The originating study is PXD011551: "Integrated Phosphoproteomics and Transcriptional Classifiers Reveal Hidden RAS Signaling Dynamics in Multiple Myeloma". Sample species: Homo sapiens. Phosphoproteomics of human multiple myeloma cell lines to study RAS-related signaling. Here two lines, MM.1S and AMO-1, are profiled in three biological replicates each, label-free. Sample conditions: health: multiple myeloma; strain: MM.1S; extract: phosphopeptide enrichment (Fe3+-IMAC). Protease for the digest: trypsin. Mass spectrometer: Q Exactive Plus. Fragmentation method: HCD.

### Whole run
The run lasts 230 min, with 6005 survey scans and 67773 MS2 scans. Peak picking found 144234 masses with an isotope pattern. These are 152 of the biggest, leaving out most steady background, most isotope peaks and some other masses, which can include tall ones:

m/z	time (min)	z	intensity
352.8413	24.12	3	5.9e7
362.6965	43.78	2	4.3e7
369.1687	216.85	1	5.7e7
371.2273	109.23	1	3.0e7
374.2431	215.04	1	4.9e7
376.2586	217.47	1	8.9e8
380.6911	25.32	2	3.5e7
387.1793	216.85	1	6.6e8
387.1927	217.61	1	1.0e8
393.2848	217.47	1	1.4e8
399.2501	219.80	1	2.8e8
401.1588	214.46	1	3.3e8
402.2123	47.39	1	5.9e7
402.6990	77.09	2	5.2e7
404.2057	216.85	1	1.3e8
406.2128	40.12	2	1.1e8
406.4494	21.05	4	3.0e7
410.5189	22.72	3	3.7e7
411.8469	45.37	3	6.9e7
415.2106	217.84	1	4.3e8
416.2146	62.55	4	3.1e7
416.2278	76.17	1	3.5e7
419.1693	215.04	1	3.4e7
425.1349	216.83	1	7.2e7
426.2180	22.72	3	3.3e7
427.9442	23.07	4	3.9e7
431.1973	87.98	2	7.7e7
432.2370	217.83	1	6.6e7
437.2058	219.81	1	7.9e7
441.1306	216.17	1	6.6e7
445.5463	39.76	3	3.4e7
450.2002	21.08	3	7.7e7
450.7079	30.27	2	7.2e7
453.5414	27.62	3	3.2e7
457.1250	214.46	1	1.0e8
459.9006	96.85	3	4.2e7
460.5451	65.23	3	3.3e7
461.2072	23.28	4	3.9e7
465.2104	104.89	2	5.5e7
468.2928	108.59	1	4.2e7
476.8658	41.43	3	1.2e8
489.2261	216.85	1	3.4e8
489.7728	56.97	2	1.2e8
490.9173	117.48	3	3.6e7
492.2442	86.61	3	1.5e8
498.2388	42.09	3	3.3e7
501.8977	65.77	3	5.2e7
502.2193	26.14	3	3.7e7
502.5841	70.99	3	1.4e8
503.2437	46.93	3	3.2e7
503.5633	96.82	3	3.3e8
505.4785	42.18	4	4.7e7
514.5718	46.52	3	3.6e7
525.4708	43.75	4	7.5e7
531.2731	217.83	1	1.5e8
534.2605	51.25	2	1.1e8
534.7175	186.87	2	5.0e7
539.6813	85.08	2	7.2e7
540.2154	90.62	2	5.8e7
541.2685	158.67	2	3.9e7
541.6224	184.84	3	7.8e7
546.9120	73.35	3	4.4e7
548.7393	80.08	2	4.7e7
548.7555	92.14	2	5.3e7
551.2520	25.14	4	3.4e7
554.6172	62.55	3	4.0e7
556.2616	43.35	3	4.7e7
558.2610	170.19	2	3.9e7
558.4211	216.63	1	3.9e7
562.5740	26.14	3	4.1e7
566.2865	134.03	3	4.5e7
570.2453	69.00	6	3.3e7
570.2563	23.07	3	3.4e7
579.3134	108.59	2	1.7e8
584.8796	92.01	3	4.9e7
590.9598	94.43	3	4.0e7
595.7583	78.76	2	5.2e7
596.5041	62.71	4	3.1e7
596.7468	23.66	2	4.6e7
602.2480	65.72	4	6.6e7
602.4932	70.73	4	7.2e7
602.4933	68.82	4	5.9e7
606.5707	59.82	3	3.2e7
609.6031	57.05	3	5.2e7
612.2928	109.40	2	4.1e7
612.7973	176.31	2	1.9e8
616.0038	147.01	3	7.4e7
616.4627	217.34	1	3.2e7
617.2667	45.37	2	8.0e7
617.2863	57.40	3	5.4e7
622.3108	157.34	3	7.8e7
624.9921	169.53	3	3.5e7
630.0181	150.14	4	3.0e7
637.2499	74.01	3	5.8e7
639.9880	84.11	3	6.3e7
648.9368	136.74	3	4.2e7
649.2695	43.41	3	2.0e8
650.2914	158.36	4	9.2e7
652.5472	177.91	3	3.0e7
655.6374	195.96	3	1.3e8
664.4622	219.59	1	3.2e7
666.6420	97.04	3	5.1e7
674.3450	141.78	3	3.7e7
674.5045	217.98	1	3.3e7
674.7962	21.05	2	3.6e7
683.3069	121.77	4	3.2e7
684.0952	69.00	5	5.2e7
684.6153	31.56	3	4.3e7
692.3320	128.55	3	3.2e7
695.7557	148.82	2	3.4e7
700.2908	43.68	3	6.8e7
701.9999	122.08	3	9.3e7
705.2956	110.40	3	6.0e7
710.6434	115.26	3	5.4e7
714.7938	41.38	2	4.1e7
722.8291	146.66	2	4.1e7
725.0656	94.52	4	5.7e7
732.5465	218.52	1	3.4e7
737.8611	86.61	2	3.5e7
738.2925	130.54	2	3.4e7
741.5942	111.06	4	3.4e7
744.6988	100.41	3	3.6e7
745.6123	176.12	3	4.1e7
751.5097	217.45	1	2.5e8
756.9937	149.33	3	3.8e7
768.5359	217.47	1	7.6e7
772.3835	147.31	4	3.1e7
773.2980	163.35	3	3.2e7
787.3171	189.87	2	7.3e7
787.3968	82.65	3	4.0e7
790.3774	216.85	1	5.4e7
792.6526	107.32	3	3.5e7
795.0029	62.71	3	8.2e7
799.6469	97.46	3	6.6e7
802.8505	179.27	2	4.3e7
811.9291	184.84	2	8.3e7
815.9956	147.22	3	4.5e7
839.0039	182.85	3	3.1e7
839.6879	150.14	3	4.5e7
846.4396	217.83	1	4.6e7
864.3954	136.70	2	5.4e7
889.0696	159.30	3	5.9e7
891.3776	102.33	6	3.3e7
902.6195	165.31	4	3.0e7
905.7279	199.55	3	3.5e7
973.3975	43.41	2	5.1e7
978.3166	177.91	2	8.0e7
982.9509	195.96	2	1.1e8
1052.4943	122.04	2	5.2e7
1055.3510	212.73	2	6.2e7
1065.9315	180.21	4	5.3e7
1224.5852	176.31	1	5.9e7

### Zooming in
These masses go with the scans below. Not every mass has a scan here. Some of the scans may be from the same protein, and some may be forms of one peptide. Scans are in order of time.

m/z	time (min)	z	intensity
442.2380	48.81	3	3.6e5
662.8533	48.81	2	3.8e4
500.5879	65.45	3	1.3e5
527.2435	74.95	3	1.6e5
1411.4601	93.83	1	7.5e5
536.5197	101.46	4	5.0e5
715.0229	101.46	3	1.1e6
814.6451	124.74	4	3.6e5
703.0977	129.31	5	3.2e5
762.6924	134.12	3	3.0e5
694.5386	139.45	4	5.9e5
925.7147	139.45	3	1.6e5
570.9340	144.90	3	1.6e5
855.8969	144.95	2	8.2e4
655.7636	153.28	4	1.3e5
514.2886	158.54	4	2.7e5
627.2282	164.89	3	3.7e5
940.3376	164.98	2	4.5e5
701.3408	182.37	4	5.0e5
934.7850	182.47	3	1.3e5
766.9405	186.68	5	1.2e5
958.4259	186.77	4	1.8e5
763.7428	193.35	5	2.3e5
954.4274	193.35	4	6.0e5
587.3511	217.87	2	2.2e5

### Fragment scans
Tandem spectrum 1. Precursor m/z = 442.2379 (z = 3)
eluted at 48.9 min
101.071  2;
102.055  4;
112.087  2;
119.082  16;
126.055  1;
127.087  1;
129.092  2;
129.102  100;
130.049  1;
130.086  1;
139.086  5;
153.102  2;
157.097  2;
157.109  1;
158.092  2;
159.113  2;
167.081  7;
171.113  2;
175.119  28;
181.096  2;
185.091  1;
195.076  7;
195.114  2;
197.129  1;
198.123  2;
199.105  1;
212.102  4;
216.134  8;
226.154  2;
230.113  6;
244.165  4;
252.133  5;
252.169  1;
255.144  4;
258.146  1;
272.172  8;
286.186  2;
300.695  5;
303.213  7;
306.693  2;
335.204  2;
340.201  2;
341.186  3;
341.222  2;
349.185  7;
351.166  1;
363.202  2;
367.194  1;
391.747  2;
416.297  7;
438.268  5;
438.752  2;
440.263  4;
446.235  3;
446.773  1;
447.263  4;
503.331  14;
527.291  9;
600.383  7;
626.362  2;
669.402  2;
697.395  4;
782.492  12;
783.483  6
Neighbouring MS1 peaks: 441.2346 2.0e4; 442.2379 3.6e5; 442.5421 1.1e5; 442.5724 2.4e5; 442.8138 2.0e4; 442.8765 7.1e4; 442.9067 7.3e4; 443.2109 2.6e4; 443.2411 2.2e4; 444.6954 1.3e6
Top candidate: SKTQLS[Phospho]PSIKR, secure
Annotation:
- 175.119: y1
- 303.213: y2
- 416.297: y3
- 503.331: y4
- 252.169: y4(2+)
- 600.383: y5
- 300.695: y5(2+)
- 216.134: b2
- 157.109: y1-18
- 158.092: y1-17
- 286.186: y2-17
- 669.402: y6-98
- 335.204: y6-98(2+)
- 782.492: y7-98
- 391.747: y7-98(2+)
- 198.123: b2-18
- 199.105: b2-17
- 101.071: imm Q
- 112.087: imm R-17

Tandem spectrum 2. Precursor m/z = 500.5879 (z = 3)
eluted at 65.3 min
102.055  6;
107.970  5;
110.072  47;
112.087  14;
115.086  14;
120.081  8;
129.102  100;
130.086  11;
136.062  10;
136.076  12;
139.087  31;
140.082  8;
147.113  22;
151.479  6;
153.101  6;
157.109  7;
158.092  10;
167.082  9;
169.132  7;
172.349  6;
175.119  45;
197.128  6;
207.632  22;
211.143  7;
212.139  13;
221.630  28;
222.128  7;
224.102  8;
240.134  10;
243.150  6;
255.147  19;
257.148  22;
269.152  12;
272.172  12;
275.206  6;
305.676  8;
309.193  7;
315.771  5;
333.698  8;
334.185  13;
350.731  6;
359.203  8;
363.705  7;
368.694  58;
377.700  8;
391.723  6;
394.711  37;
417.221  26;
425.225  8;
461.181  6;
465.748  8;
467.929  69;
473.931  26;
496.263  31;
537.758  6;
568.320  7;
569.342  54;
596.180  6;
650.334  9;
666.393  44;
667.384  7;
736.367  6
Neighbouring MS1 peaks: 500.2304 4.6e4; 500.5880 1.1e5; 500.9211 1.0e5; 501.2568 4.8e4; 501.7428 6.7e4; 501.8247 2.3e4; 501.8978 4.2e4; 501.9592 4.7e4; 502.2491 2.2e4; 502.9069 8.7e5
Top candidate: RREAPGS[Phospho]PPLSPR, secure
Annotation:
- 175.119: y1
- 272.172: y2
- 359.203: y3
- 569.342: y5
- 666.393: y6
- 333.698: y6(2+)
- 157.109: b2(2+)
- 221.630: b3(2+)
- 257.148: b4(2+)
- 305.676: b5(2+)
- 334.185: b6(2+)
- 158.092: y1-17
- 255.147: y2-17
- 425.225: b3-17
- 496.263: b4-17
- 650.334: b6-17
- 368.694: b7-98(2+)
- 417.221: b8-98(2+)
- 465.748: b9-98(2+)
- 467.929: parent-98(3+)
- 211.143: PL internal
- 102.055: imm E
- 112.087: imm R-17

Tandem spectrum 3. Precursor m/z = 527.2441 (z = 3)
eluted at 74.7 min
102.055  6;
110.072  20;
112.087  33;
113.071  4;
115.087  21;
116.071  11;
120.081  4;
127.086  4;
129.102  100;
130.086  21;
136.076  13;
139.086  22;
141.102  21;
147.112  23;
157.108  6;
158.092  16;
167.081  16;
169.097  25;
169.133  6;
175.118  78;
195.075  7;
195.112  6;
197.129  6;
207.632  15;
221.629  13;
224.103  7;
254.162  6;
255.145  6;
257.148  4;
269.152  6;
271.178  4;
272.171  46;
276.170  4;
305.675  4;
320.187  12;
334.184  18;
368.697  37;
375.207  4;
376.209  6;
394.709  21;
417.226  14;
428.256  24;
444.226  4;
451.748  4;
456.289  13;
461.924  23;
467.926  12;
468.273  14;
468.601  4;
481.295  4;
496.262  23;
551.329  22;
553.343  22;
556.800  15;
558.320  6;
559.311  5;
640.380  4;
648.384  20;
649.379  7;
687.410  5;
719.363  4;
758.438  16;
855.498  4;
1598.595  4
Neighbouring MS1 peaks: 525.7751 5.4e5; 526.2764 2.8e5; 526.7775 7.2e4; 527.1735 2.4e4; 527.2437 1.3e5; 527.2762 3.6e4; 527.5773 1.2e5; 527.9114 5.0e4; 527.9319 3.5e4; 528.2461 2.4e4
Relative to scan 2, the neutral mass is about 79.97 Da heavier. Recurring here: scan 2's b2(2+), b3(2+), b4(2+), b5(2+), b6(2+), y1 and y2.
Top candidate: RREAPGS[Phospho]PPLS[Phospho]PR, secure
Annotation:
- 175.118: y1
- 272.171: y2
- 157.108: b2(2+)
- 221.629: b3(2+)
- 257.148: b4(2+)
- 305.675: b5(2+)
- 334.184: b6(2+)
- 158.092: y1-17
- 254.162: y2-18
- 255.145: y2-17
- 551.329: y5-98
- 276.170: y5-98(2+)
- 648.384: y6-98
- 496.262: b4-17
- 368.697: b7-98(2+)
- 417.226: b8-98(2+)
- 102.055: imm E
- 112.087: imm R-17

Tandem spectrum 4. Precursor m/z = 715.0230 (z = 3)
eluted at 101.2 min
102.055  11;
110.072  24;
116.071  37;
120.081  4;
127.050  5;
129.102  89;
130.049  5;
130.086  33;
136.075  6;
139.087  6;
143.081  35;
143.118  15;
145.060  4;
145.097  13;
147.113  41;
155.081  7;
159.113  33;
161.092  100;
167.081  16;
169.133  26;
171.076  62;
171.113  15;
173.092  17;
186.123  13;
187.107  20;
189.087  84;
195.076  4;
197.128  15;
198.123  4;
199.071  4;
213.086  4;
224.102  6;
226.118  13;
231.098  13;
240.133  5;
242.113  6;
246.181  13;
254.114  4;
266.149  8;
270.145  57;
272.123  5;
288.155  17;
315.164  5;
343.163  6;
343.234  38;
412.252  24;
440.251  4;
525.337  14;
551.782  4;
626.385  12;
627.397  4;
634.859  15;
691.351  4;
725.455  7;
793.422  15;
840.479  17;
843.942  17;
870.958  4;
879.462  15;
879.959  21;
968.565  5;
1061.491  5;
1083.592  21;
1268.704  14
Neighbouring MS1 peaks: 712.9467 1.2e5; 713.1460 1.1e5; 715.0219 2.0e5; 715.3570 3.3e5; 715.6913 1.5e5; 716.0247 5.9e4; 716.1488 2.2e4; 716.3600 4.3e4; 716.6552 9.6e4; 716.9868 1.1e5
Top candidate: TSVATSTEGKDKDVTLS[Phospho]PVK, secure
Annotation:
- 147.113: y1
- 246.181: y2
- 343.234: y3
- 189.087: b2
- 288.155: b3
- 129.102: y1-18
- 130.086: y1-17
- 412.252: y4-98
- 525.337: y5-98
- 626.385: y6-98
- 725.455: y7-98
- 840.479: y8-98
- 634.859: y12-98(2+)
- 793.422: y15-98(2+)
- 843.942: y16-98(2+)
- 879.462: y17-98(2+)
- 171.076: b2-18
- 270.145: b3-18
- 161.092: a2
- 143.118: VA-28 internal
- 145.097: AT-28 internal
- 155.081: AT-18 internal
- 159.113: SV-28 internal
- 169.133: PV-28 internal
- 171.113: VA internal
- 173.092: AT internal
- 186.123: GK internal
- 187.107: SV internal
- 197.128: PV internal
- 213.086: TE-18 internal
- 231.098: TE internal
- 315.164: EGK internal
- 102.055: imm E
- 879.959: y17-98(2+) 13C

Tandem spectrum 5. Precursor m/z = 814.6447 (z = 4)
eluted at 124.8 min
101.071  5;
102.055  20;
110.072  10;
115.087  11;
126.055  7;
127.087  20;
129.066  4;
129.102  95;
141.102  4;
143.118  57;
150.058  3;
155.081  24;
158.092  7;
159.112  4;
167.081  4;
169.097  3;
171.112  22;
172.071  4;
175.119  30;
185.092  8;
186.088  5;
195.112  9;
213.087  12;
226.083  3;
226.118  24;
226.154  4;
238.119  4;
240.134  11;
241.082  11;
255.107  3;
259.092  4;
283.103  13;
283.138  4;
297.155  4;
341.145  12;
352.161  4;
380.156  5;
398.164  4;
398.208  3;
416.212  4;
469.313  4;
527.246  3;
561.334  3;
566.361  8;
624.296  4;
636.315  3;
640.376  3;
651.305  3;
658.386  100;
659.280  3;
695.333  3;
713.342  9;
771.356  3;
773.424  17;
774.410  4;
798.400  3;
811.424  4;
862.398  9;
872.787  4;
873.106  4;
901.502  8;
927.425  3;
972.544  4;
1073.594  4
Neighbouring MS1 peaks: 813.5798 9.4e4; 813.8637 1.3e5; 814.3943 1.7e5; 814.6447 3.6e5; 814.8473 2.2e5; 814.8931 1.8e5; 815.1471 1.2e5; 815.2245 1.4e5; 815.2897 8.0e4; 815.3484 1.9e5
Top candidate: GLEGNANS[Phospho]PAHLRGPEQTSGQTAKDPSVSIR at M+1, uncertain; or GLEGNANSPAHLRGPEQTS[Phospho]GQTAKDPSVSIR at M+1, outside chance
The fragments leave the site open.
Annotation for the first candidate:
- 175.119: y1
- 561.334: y5
- 658.386: y6
- 901.502: y8
- 972.544: y9
- 1073.594: y10
- 811.424: y23(3+)
- 171.112: b2
- 158.092: y1-17
- 640.376: y6-18
- 143.118: a2
- 416.212: TAKD internal
- 101.071: imm Q
- 102.055: imm E
- 110.072: imm H

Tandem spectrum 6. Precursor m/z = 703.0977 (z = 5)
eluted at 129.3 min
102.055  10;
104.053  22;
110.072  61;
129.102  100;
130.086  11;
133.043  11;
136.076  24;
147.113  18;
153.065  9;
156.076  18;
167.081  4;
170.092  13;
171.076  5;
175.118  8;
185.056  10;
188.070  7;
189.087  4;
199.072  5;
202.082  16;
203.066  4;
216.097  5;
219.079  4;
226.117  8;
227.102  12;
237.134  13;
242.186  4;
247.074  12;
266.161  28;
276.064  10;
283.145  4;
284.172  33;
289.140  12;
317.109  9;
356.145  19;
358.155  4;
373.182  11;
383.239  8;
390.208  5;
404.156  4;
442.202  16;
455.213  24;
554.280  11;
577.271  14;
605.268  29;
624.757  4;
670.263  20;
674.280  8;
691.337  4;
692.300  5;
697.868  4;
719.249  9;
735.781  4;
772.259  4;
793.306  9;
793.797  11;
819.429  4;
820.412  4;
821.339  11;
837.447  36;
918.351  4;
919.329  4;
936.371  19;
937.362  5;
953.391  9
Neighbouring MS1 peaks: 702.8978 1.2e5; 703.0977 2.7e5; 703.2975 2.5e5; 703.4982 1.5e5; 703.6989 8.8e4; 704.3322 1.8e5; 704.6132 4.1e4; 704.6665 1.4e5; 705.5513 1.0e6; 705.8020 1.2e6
Top candidate: RSES[Phospho]YSEDKC[Carbamidomethyl]DMDSTNMDSNLKPEEVVHK at M+1, probable; or RS[Phospho]ESYSEDKC[Carbamidomethyl]DMDSTNMDSNLKPEEVVHK at M+1, outside chance
The fragments leave the site open.
Annotation for the first candidate:
- 147.113: y1
- 284.172: y2
- 383.239: y3
- 837.447: y7
- 697.868: y12(2+)
- 820.412: y14(2+)
- 373.182: b3
- 919.329: b7
- 719.249: b11(2+)
- 129.102: y1-18
- 130.086: y1-17
- 266.161: y2-18
- 819.429: y7-18
- 442.202: b4-98
- 605.268: b5-98
- 692.300: b6-98
- 772.259: b6-18
- 821.339: b7-98
- 936.371: b8-98
- 670.263: b11-98(2+)
- 735.781: b12-98(2+)
- 793.306: b13-98(2+)
- 171.076: ST-18 internal
- 185.056: DS-18 internal
- 189.087: ST internal
- 202.082: SN internal
- 203.066: DS internal
- 216.097: TN internal
- 219.079: DM-28 internal
- 227.102: PE internal
- 237.134: VH internal
- 242.186: LK internal
- 247.074: DM internal
- 276.064: C[Carbamidomethyl]D internal
- 317.109: DSN internal
- 356.145: PEE internal
- 455.213: PEEV internal
- 554.280: PEEVV internal
- 691.337: PEEVVH internal
- 102.055: imm E
- 104.053: imm M
- 110.072: imm H
- 133.043: imm C(cam)
- 136.076: imm Y

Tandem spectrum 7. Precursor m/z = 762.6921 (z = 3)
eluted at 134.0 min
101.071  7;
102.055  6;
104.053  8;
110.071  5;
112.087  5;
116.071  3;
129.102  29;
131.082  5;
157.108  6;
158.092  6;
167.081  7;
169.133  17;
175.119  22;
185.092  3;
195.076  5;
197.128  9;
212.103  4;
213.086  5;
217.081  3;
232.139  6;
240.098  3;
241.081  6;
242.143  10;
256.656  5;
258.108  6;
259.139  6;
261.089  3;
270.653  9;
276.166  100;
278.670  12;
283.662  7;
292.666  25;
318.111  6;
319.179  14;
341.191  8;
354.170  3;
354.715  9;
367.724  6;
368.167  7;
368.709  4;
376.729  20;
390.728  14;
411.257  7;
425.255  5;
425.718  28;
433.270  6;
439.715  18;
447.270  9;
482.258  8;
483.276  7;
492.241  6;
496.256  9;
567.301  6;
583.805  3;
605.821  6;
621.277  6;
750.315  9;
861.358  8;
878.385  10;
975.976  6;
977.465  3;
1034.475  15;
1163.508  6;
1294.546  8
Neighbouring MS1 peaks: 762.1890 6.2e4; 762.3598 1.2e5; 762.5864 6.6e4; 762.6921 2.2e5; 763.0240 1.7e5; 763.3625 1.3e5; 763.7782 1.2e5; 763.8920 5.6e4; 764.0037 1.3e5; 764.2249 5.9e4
Top candidate: RRTS[Phospho]TPVIMEGVQEETDTR at M+1, uncertain; or RRTST[Phospho]PVIMEGVQEETDTR at M+1, outside chance; or RRT[Phospho]STPVIMEGVQEETDTR at M+1, outside chance
The fragments leave the site open.
Annotation for the first candidate:
- 175.119: y1
- 276.166: y2
- 492.241: y4
- 621.277: y5
- 750.315: y6
- 878.385: y7
- 977.465: y8
- 1034.475: y9
- 1163.508: y10
- 1294.546: y11
- 157.108: b2(2+)
- 439.715: b7(2+)
- 496.256: b8(2+)
- 158.092: y1-17
- 259.139: y2-17
- 861.358: y7-17
- 483.276: b4-98
- 242.143: b4-98(2+)
- 292.666: b5-98(2+)
- 341.191: b6-98(2+)
- 390.728: b7-98(2+)
- 447.270: b8-98(2+)
- 605.821: b11-98(2+)
- 169.133: PV-28 internal
- 197.128: PV internal
- 217.081: TD internal
- 240.098: QE-18 internal
- 258.108: QE internal
- 261.089: ME internal
- 318.111: MEG internal
- 411.257: TPVI internal
- 101.071: imm Q
- 102.055: imm E
- 104.053: imm M
- 112.087: imm R-17

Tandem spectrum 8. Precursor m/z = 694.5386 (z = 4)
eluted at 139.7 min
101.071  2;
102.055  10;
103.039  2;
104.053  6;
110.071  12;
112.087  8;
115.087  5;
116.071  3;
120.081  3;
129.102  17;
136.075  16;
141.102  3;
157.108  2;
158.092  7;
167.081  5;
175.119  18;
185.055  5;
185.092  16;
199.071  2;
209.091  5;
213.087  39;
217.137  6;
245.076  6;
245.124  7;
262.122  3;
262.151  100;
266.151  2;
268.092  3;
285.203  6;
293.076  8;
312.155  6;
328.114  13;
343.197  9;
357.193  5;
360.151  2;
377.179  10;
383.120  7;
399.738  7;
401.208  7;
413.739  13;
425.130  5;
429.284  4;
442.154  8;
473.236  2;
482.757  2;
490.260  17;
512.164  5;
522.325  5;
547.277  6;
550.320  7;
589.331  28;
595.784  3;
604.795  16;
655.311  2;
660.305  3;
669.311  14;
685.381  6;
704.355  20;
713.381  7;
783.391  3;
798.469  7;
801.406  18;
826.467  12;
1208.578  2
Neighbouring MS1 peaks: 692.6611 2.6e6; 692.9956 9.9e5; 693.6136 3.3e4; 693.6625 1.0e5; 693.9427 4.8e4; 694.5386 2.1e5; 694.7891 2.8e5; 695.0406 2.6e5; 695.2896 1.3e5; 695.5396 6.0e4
Top candidate: RKQHYLS[Phospho]S[Phospho]EDEPDDNPDVLDSR, secure
Annotation:
- 175.119: y1
- 262.151: y2
- 377.179: y3
- 490.260: y4
- 589.331: y5
- 704.355: y6
- 801.406: y7
- 401.208: y7(2+)
- 285.203: b2
- 550.320: b4
- 713.381: b5
- 357.193: b5(2+)
- 826.467: b6
- 413.739: b6(2+)
- 157.108: y1-18
- 158.092: y1-17
- 245.124: y2-17
- 360.151: y3-17
- 473.236: y4-17
- 783.391: y7-18
- 522.325: a4
- 798.469: a6
- 185.092: PD-28 internal
- 213.087: PD internal
- 245.076: ED internal
- 312.155: PDV internal
- 328.114: PDD internal
- 442.154: PDDN internal
- 101.071: imm Q
- 102.055: imm E
- 110.071: imm H
- 112.087: imm R-17
- 136.075: imm Y

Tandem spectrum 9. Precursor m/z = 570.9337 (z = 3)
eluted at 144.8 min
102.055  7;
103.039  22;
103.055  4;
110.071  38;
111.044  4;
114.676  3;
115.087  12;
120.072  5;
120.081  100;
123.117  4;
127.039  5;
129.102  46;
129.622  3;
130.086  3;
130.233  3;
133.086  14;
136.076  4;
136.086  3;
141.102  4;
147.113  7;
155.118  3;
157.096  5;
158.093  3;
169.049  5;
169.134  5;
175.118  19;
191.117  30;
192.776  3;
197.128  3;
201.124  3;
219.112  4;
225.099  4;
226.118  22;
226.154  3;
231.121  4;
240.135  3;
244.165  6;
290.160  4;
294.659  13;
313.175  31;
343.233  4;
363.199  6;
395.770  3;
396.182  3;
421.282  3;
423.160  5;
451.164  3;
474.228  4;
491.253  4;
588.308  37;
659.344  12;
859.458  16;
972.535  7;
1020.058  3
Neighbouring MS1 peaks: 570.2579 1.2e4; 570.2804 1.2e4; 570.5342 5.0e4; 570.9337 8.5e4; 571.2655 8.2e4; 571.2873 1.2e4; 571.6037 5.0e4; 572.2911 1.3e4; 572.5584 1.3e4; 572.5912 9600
Top candidate: AFS[Phospho]ESHISLAPQSTR, favoured; or AFSES[Phospho]HISLAPQSTR, outside chance
The fragments leave the site open.
Annotation for the first candidate:
- 175.118: y1
- 363.199: y3
- 491.253: y4
- 588.308: y5
- 294.659: y5(2+)
- 659.344: y6
- 859.458: y8
- 972.535: y9
- 219.112: b2
- 158.093: y1-17
- 474.228: y4-17
- 191.117: a2
- 201.124: IS internal
- 225.099: SH internal
- 226.118: PQ internal
- 102.055: imm E
- 110.071: imm H
- 120.081: imm F

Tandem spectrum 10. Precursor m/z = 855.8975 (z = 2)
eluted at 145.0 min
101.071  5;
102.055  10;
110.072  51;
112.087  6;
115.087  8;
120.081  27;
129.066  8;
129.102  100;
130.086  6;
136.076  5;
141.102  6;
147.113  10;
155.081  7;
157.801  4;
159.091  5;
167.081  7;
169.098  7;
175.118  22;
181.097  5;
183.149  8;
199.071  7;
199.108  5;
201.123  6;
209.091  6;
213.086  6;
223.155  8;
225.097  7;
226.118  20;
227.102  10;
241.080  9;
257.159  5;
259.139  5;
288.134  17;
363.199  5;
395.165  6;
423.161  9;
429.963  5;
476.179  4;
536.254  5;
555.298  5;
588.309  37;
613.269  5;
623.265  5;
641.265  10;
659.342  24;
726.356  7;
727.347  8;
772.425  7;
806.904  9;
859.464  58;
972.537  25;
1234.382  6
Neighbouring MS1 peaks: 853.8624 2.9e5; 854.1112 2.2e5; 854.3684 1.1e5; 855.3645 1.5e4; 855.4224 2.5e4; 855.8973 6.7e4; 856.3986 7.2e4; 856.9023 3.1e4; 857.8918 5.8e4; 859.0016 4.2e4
Top candidate: AFSES[Phospho]HISLAPQSTR, uncertain; or AFS[Phospho]ESHISLAPQSTR, uncertain
The fragments leave the site open.
Annotation for the first candidate:
- 175.118: y1
- 363.199: y3
- 588.309: y5
- 659.342: y6
- 772.425: y7
- 859.464: y8
- 972.537: y9
- 555.298: y10(2+)
- 259.139: y2-17
- 288.134: b3-18
- 641.265: b6-98
- 806.904: parent-98(2+)
- 141.102: AP-28 internal
- 169.098: AP internal
- 201.123: IS internal
- 226.118: PQ internal
- 101.071: imm Q
- 102.055: imm E
- 110.072: imm H
- 112.087: imm R-17
- 120.081: imm F

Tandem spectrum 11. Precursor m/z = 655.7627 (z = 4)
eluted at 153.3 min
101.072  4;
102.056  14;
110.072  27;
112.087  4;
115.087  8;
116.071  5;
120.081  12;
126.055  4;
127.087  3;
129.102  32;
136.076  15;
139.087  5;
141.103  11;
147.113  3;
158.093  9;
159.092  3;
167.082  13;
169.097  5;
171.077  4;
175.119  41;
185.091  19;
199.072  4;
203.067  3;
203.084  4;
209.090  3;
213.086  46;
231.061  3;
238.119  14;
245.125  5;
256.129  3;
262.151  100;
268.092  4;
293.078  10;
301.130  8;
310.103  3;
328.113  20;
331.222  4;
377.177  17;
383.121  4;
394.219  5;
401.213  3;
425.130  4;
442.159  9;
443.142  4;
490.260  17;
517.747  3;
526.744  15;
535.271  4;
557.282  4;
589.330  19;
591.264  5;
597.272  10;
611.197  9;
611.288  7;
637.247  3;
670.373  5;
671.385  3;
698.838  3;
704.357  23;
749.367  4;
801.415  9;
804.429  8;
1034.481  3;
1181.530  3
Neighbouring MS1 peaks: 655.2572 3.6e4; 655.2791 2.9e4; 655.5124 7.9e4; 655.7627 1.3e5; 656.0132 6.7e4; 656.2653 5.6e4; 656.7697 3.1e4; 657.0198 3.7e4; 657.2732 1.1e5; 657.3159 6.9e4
Top candidate: KQHYLS[Phospho]S[Phospho]EDEPDDNPDVLDSR at M+1, probable
Annotation:
- 175.119: y1
- 262.151: y2
- 377.177: y3
- 490.260: y4
- 589.330: y5
- 704.357: y6
- 801.415: y7
- 401.213: y7(2+)
- 394.219: b3
- 557.282: b4
- 670.373: b5
- 158.093: y1-17
- 245.125: y2-17
- 120.081: b2-18(2+)
- 185.091: PD-28 internal
- 203.067: DS internal
- 213.086: PD internal
- 231.061: DD internal
- 301.130: HY internal
- 328.113: PDD internal
- 442.159: PDDN internal
- 101.072: imm Q
- 102.056: imm E
- 110.072: imm H
- 112.087: imm R-17
- 136.076: imm Y

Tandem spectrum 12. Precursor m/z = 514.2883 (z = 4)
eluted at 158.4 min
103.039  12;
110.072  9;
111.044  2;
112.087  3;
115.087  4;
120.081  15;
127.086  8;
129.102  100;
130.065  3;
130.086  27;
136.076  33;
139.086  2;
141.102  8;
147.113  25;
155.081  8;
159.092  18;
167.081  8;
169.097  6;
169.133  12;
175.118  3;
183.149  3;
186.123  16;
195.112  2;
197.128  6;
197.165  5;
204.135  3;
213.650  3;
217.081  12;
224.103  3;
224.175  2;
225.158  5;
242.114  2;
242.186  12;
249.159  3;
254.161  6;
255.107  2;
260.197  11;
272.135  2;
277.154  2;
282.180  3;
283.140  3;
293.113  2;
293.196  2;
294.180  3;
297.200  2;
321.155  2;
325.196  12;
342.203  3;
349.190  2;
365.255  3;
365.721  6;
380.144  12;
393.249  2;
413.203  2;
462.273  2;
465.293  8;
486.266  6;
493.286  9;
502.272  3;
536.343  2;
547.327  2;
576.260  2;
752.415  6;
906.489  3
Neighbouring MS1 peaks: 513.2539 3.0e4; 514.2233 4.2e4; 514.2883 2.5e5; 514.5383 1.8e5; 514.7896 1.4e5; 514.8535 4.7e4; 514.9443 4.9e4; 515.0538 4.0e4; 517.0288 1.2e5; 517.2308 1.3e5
Top candidate: KLS[Phospho]VLGKDGKPVSEYIIK, favoured; or KLSVLGKDGKPVS[Phospho]EYIIK, outside chance
The fragments leave the site open.
Annotation for the first candidate:
- 147.113: y1
- 260.197: y2
- 536.343: y4
- 752.415: y6
- 242.186: b2
- 129.102: y1-18
- 130.086: y1-17
- 224.175: b2-18
- 225.158: b2-17
- 380.144: SEY internal
- 413.203: PVSE internal
- 136.076: imm Y

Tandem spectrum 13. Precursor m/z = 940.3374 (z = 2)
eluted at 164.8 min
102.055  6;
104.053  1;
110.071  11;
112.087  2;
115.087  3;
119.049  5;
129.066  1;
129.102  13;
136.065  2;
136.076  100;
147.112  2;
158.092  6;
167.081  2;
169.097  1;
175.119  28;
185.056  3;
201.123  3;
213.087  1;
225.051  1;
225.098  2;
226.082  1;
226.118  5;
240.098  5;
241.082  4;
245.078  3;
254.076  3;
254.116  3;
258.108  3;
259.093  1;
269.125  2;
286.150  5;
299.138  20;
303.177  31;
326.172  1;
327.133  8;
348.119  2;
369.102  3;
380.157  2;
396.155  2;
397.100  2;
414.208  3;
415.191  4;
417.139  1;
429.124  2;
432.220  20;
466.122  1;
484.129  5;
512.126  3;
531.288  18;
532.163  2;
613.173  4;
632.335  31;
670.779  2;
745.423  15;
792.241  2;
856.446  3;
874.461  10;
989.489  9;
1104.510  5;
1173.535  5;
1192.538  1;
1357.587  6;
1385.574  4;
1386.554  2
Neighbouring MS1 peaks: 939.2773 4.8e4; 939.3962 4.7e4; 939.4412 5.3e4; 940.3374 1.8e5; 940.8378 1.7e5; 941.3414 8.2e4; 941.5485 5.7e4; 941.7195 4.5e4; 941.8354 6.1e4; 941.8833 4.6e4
Top candidate: YYS[Phospho]DS[Phospho]DDELTVEQR, secure
Annotation:
- 175.119: y1
- 303.177: y2
- 432.220: y3
- 531.288: y4
- 632.335: y5
- 745.423: y6
- 874.461: y7
- 989.489: y8
- 1104.510: y9
- 327.133: b2
- 158.092: y1-17
- 286.150: y2-17
- 414.208: y3-18
- 415.191: y3-17
- 856.446: y7-18
- 1173.535: y10-98
- 396.155: b3-98
- 299.138: a2
- 201.123: TV internal
- 240.098: EQ-18 internal
- 245.078: DE internal
- 258.108: EQ internal
- 102.055: imm E
- 112.087: imm R-17
- 136.076: imm Y

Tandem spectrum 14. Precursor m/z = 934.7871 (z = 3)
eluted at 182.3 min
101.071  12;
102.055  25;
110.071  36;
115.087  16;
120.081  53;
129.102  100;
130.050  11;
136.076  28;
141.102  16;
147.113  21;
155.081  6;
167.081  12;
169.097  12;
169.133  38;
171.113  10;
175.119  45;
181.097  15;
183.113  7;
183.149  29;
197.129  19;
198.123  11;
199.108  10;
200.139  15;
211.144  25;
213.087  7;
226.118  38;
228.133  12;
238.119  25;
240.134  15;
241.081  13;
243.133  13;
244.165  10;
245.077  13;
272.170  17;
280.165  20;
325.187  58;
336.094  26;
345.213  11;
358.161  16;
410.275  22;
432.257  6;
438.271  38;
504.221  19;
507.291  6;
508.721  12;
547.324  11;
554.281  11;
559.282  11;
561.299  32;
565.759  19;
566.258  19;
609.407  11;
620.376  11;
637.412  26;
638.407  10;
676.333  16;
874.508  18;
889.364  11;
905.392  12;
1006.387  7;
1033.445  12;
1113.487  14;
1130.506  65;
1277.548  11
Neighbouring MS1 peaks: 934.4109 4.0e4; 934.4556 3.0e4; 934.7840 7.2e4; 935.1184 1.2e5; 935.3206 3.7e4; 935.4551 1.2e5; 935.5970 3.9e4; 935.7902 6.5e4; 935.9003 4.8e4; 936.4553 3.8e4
Top candidate: KAPLNIPGT[Phospho]PVLEDFPQNDDEKER, probable
Annotation:
- 175.119: y1
- 432.257: y3
- 561.299: y4
- 676.333: y5
- 905.392: y7
- 1033.445: y8
- 1130.506: y9
- 565.759: y9(2+)
- 200.139: b2
- 410.275: b4
- 637.412: b6
- 508.721: y8-17(2+)
- 1113.487: y9-17
- 183.113: b2-17
- 280.165: b3-17
- 197.129: b4-17(2+)
- 507.291: b5-17
- 620.376: b6-17
- 874.508: b9-98
- 609.407: a6
- 325.187: PLN internal
- 336.094: PGT[Phospho] internal
- 358.161: LED internal
- 438.271: PLNI internal
- 554.281: PVLED internal
- 101.071: imm Q
- 102.055: imm E
- 120.081: imm F
- 566.258: y9(2+) 13C

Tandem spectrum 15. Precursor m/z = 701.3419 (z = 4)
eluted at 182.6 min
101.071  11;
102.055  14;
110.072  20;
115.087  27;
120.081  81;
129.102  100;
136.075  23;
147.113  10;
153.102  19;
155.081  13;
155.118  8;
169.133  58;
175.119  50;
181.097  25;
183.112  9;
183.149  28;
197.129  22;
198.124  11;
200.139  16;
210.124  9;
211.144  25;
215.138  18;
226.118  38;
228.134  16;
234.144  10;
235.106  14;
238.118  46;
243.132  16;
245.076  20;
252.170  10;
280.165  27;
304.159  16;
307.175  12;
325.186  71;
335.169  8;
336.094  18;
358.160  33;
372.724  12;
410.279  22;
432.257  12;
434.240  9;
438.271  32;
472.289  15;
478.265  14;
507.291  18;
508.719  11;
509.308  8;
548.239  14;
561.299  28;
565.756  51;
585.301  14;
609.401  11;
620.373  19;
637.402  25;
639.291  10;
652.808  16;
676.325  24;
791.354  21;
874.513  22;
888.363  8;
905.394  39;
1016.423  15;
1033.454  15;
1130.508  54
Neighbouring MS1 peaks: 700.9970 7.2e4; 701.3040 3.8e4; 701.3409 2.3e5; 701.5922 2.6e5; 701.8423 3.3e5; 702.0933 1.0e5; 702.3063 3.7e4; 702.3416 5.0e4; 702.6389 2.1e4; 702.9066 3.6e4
Same neutral mass as scan 14, in a different charge state and at about the same time. Recurring here: that scan's y1, y3, y4, y5, y7, y8, y9 and y9(2+).
Top candidate: KAPLNIPGT[Phospho]PVLEDFPQNDDEKER, secure
Annotation:
- 175.119: y1
- 304.159: y2
- 432.257: y3
- 561.299: y4
- 676.325: y5
- 791.354: y6
- 905.394: y7
- 1033.454: y8
- 1130.508: y9
- 565.756: y9(2+)
- 639.291: y10(2+)
- 200.139: b2
- 410.279: b4
- 637.402: b6
- 888.363: y7-17
- 1016.423: y8-17
- 508.719: y8-17(2+)
- 183.112: b2-17
- 280.165: b3-17
- 197.129: b4-17(2+)
- 507.291: b5-17
- 620.373: b6-17
- 874.513: b9-98
- 155.081: PG internal
- 183.149: PL-28 internal
- 198.124: PQ-28 internal
- 211.144: PL internal
- 215.138: LE-28 internal
- 226.118: PQ internal
- 228.134: LN internal
- 243.132: LE internal
- 245.076: ED internal
- 325.186: PLN internal
- 336.094: PGT[Phospho] internal
- 358.160: LED internal
- 438.271: PLNI internal
- 101.071: imm Q
- 102.055: imm E
- 120.081: imm F

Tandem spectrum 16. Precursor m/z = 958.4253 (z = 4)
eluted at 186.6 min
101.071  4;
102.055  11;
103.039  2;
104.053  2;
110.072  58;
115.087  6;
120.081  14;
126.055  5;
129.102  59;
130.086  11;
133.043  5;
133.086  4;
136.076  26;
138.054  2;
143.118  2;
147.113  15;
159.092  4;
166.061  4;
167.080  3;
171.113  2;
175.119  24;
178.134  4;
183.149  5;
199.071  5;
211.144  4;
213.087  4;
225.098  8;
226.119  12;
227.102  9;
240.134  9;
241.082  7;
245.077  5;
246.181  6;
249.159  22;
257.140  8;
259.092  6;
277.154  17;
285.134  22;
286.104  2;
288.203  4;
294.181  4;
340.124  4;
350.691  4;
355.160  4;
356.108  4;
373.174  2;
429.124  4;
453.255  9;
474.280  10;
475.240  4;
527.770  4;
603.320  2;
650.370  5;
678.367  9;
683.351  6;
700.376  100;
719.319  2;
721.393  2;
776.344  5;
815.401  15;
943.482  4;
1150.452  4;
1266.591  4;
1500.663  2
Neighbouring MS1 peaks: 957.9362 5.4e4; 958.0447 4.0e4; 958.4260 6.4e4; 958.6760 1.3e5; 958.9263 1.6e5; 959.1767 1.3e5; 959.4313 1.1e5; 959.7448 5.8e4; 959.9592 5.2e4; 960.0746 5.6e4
Top candidate: LYFHSDTC[Carbamidomethyl]LPLRPQEM[Oxidation]EVDS[Phospho]EDEKDPEWLR, uncertain; or LYFHS[Phospho]DTC[Carbamidomethyl]LPLRPQEM[Oxidation]EVDSEDEKDPEWLR, outside chance; or LYFHSDT[Phospho]C[Carbamidomethyl]LPLRPQEM[Oxidation]EVDSEDEKDPEWLR, outside chance
The fragments leave the site open.
Annotation for the first candidate:
- 175.119: y1
- 288.203: y2
- 474.280: y3
- 603.320: y4
- 700.376: y5
- 350.691: y5(2+)
- 815.401: y6
- 277.154: b2
- 683.351: y5-17
- 527.770: y8-18(2+)
- 1500.663: y12-98
- 249.159: a2
- 183.149: LP-28 internal
- 211.144: LP internal
- 213.087: DP internal
- 225.098: HS internal
- 226.119: PQ internal
- 227.102: PE internal
- 245.077: ED internal
- 257.140: FH-28 internal
- 285.134: FH internal
- 340.124: HSD internal
- 355.160: PQE internal
- 373.174: DEK internal
- 721.393: PLRPQE internal
- 101.071: imm Q
- 102.055: imm E
- 104.053: imm M
- 110.072: imm H
- 120.081: imm F
- 133.043: imm C(cam)
- 136.076: imm Y
- 159.092: imm W

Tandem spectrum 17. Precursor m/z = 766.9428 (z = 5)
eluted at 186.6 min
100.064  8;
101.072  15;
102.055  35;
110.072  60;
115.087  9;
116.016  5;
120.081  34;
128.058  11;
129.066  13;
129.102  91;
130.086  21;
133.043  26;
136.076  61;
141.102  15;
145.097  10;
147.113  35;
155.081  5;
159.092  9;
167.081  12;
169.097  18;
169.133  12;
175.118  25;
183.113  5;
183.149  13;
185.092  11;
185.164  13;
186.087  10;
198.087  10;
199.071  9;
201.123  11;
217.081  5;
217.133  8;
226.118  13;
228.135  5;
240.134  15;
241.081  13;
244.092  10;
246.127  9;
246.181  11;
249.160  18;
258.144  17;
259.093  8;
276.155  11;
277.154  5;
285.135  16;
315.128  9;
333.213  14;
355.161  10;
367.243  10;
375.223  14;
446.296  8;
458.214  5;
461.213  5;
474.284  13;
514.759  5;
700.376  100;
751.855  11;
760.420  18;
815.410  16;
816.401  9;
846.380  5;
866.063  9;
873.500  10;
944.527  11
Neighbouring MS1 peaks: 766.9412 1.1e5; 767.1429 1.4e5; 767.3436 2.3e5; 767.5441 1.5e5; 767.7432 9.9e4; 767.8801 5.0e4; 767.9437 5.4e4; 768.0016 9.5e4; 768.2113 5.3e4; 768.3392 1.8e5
Top candidate: LYFHS[Phospho]DTC[Carbamidomethyl]LPLRPQEM[Oxidation]EVDSEDEKDPEWLR, outside chance; or LYFHSDT[Phospho]C[Carbamidomethyl]LPLRPQEM[Oxidation]EVDSEDEKDPEWLR, outside chance; or LYFHSDTC[Carbamidomethyl]LPLRPQEM[Oxidation]EVDS[Phospho]EDEKDPEWLR, outside chance
The fragments leave the site open.
Annotation for the first candidate:
- 175.118: y1
- 474.284: y3
- 700.376: y5
- 815.410: y6
- 277.154: b2
- 846.380: b7-98
- 249.160: a2
- 355.161: PQE internal
- 367.243: PLR internal
- 101.072: imm Q
- 102.055: imm E
- 110.072: imm H
- 120.081: imm F
- 133.043: imm C(cam)
- 136.076: imm Y
- 159.092: imm W

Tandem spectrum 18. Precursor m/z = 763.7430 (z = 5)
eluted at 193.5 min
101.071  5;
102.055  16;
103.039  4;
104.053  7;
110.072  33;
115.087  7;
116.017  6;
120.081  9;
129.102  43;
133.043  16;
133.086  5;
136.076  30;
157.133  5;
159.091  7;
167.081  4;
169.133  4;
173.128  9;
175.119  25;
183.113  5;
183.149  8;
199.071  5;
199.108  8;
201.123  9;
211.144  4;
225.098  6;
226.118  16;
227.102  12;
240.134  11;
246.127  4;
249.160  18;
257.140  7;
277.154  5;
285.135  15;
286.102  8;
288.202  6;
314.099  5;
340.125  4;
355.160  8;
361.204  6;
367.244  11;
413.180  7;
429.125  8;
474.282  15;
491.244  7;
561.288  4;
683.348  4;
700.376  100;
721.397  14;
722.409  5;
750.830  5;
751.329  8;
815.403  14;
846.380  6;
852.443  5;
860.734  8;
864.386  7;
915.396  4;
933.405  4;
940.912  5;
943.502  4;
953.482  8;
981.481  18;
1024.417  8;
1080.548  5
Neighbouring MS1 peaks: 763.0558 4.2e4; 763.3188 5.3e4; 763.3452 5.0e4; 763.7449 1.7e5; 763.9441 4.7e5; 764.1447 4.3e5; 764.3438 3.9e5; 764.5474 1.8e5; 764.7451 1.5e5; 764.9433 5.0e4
Top candidate: LYFHSDTC[Carbamidomethyl]LPLRPQEMEVDS[Phospho]EDEKDPEWLR, probable
Annotation:
- 175.119: y1
- 288.202: y2
- 474.282: y3
- 700.376: y5
- 815.403: y6
- 943.502: y7
- 277.154: b2
- 864.386: b7
- 1024.417: b8
- 683.348: y5-17
- 750.830: y12-98(2+)
- 846.380: b7-18
- 249.160: a2
- 183.149: LP-28 internal
- 199.108: PE-28 internal
- 211.144: LP internal
- 225.098: HS internal
- 226.118: PQ internal
- 227.102: PE internal
- 257.140: FH-28 internal
- 285.135: FH internal
- 340.125: HSD internal
- 355.160: PQE internal
- 367.244: PLR internal
- 413.180: PEW internal
- 721.397: PLRPQE internal
- 101.071: imm Q
- 102.055: imm E
- 104.053: imm M
- 110.072: imm H
- 120.081: imm F
- 133.043: imm C(cam)
- 136.076: imm Y
- 159.091: imm W
- 751.329: y12-98(2+) 13C

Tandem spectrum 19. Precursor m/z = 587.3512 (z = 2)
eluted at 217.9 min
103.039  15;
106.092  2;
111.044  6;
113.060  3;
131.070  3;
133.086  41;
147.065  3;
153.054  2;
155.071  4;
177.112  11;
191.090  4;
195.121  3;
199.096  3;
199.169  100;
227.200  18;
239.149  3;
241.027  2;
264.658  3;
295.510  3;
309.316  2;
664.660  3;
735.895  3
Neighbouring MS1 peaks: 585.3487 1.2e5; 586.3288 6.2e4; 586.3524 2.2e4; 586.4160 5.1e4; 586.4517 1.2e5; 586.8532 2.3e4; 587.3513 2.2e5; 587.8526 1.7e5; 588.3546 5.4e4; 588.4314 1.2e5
Top candidate: unassigned

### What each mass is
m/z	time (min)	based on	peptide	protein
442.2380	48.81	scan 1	SKTQLS[Phospho]PSIKR	BOD1L1
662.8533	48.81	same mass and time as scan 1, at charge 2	SKTQLS[Phospho]PSIKR	BOD1L1
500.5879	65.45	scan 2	RREAPGS[Phospho]PPLSPR	BCL9L
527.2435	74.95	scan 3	RREAPGS[Phospho]PPLS[Phospho]PR	BCL9L
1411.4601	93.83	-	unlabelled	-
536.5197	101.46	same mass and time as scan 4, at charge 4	TSVATSTEGKDKDVTLS[Phospho]PVK	BOD1L1
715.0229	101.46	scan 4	TSVATSTEGKDKDVTLS[Phospho]PVK	BOD1L1
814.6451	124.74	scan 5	GLEGNANS[Phospho]PAHLRGPEQTSGQTAKDPSVSIR at M+1 (only a guess)	BOD1L1, if the peptide is right
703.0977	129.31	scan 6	RSES[Phospho]YSEDKC[Carbamidomethyl]DMDSTNMDSNLKPEEVVHK at M+1 (site uncertain)	BOD1L1
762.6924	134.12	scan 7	RRTS[Phospho]TPVIMEGVQEETDTR at M+1 (site uncertain)	BOD1L1
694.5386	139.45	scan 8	RKQHYLS[Phospho]S[Phospho]EDEPDDNPDVLDSR	BOD1L1
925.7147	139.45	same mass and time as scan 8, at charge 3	RKQHYLS[Phospho]S[Phospho]EDEPDDNPDVLDSR	BOD1L1
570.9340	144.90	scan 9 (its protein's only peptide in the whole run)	AFS[Phospho]ESHISLAPQSTR (site uncertain)	SHROOM4 (rests on one peptide)
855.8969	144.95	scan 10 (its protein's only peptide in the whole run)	AFSES[Phospho]HISLAPQSTR (site uncertain)	SHROOM4 (rests on one peptide)
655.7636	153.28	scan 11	KQHYLS[Phospho]S[Phospho]EDEPDDNPDVLDSR at M+1	BOD1L1
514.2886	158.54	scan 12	KLS[Phospho]VLGKDGKPVSEYIIK (site uncertain)	BOD1L1
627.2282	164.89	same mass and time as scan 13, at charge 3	YYS[Phospho]DS[Phospho]DDELTVEQR	BOD1L1
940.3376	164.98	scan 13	YYS[Phospho]DS[Phospho]DDELTVEQR	BOD1L1
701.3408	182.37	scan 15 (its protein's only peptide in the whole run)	KAPLNIPGT[Phospho]PVLEDFPQNDDEKER	NCAPH (rests on one peptide)
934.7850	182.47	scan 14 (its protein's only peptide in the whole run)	KAPLNIPGT[Phospho]PVLEDFPQNDDEKER	NCAPH (rests on one peptide)
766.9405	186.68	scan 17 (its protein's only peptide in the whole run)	LYFHS[Phospho]DTC[Carbamidomethyl]LPLRPQEM[Oxidation]EVDSEDEKDPEWLR (only a guess)	SUZ12, if the peptide is right (rests on one peptide)
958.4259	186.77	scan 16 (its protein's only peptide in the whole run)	LYFHSDTC[Carbamidomethyl]LPLRPQEM[Oxidation]EVDS[Phospho]EDEKDPEWLR (site uncertain)	SUZ12 (rests on one peptide)
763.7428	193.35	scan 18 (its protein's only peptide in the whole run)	LYFHSDTC[Carbamidomethyl]LPLRPQEMEVDS[Phospho]EDEKDPEWLR	SUZ12 (rests on one peptide)
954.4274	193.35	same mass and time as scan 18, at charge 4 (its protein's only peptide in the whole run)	LYFHSDTC[Carbamidomethyl]LPLRPQEMEVDS[Phospho]EDEKDPEWLR	SUZ12 (rests on one peptide)
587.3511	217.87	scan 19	unlabelled	-

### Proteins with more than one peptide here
- Scans 1, 4, 6, 7, 8, 11, 12 and 13: 8 peptides of Biorientation of chromosomes in cell division protein 1-like 1 (BOD1L1, Q8NFC6). These scans cover residues 480-493, 656-674, 798-815, 867-895, 1515-1534, 2773-2794 and 3014-3024 of its 3051 residues. Scan 5 may belong here too.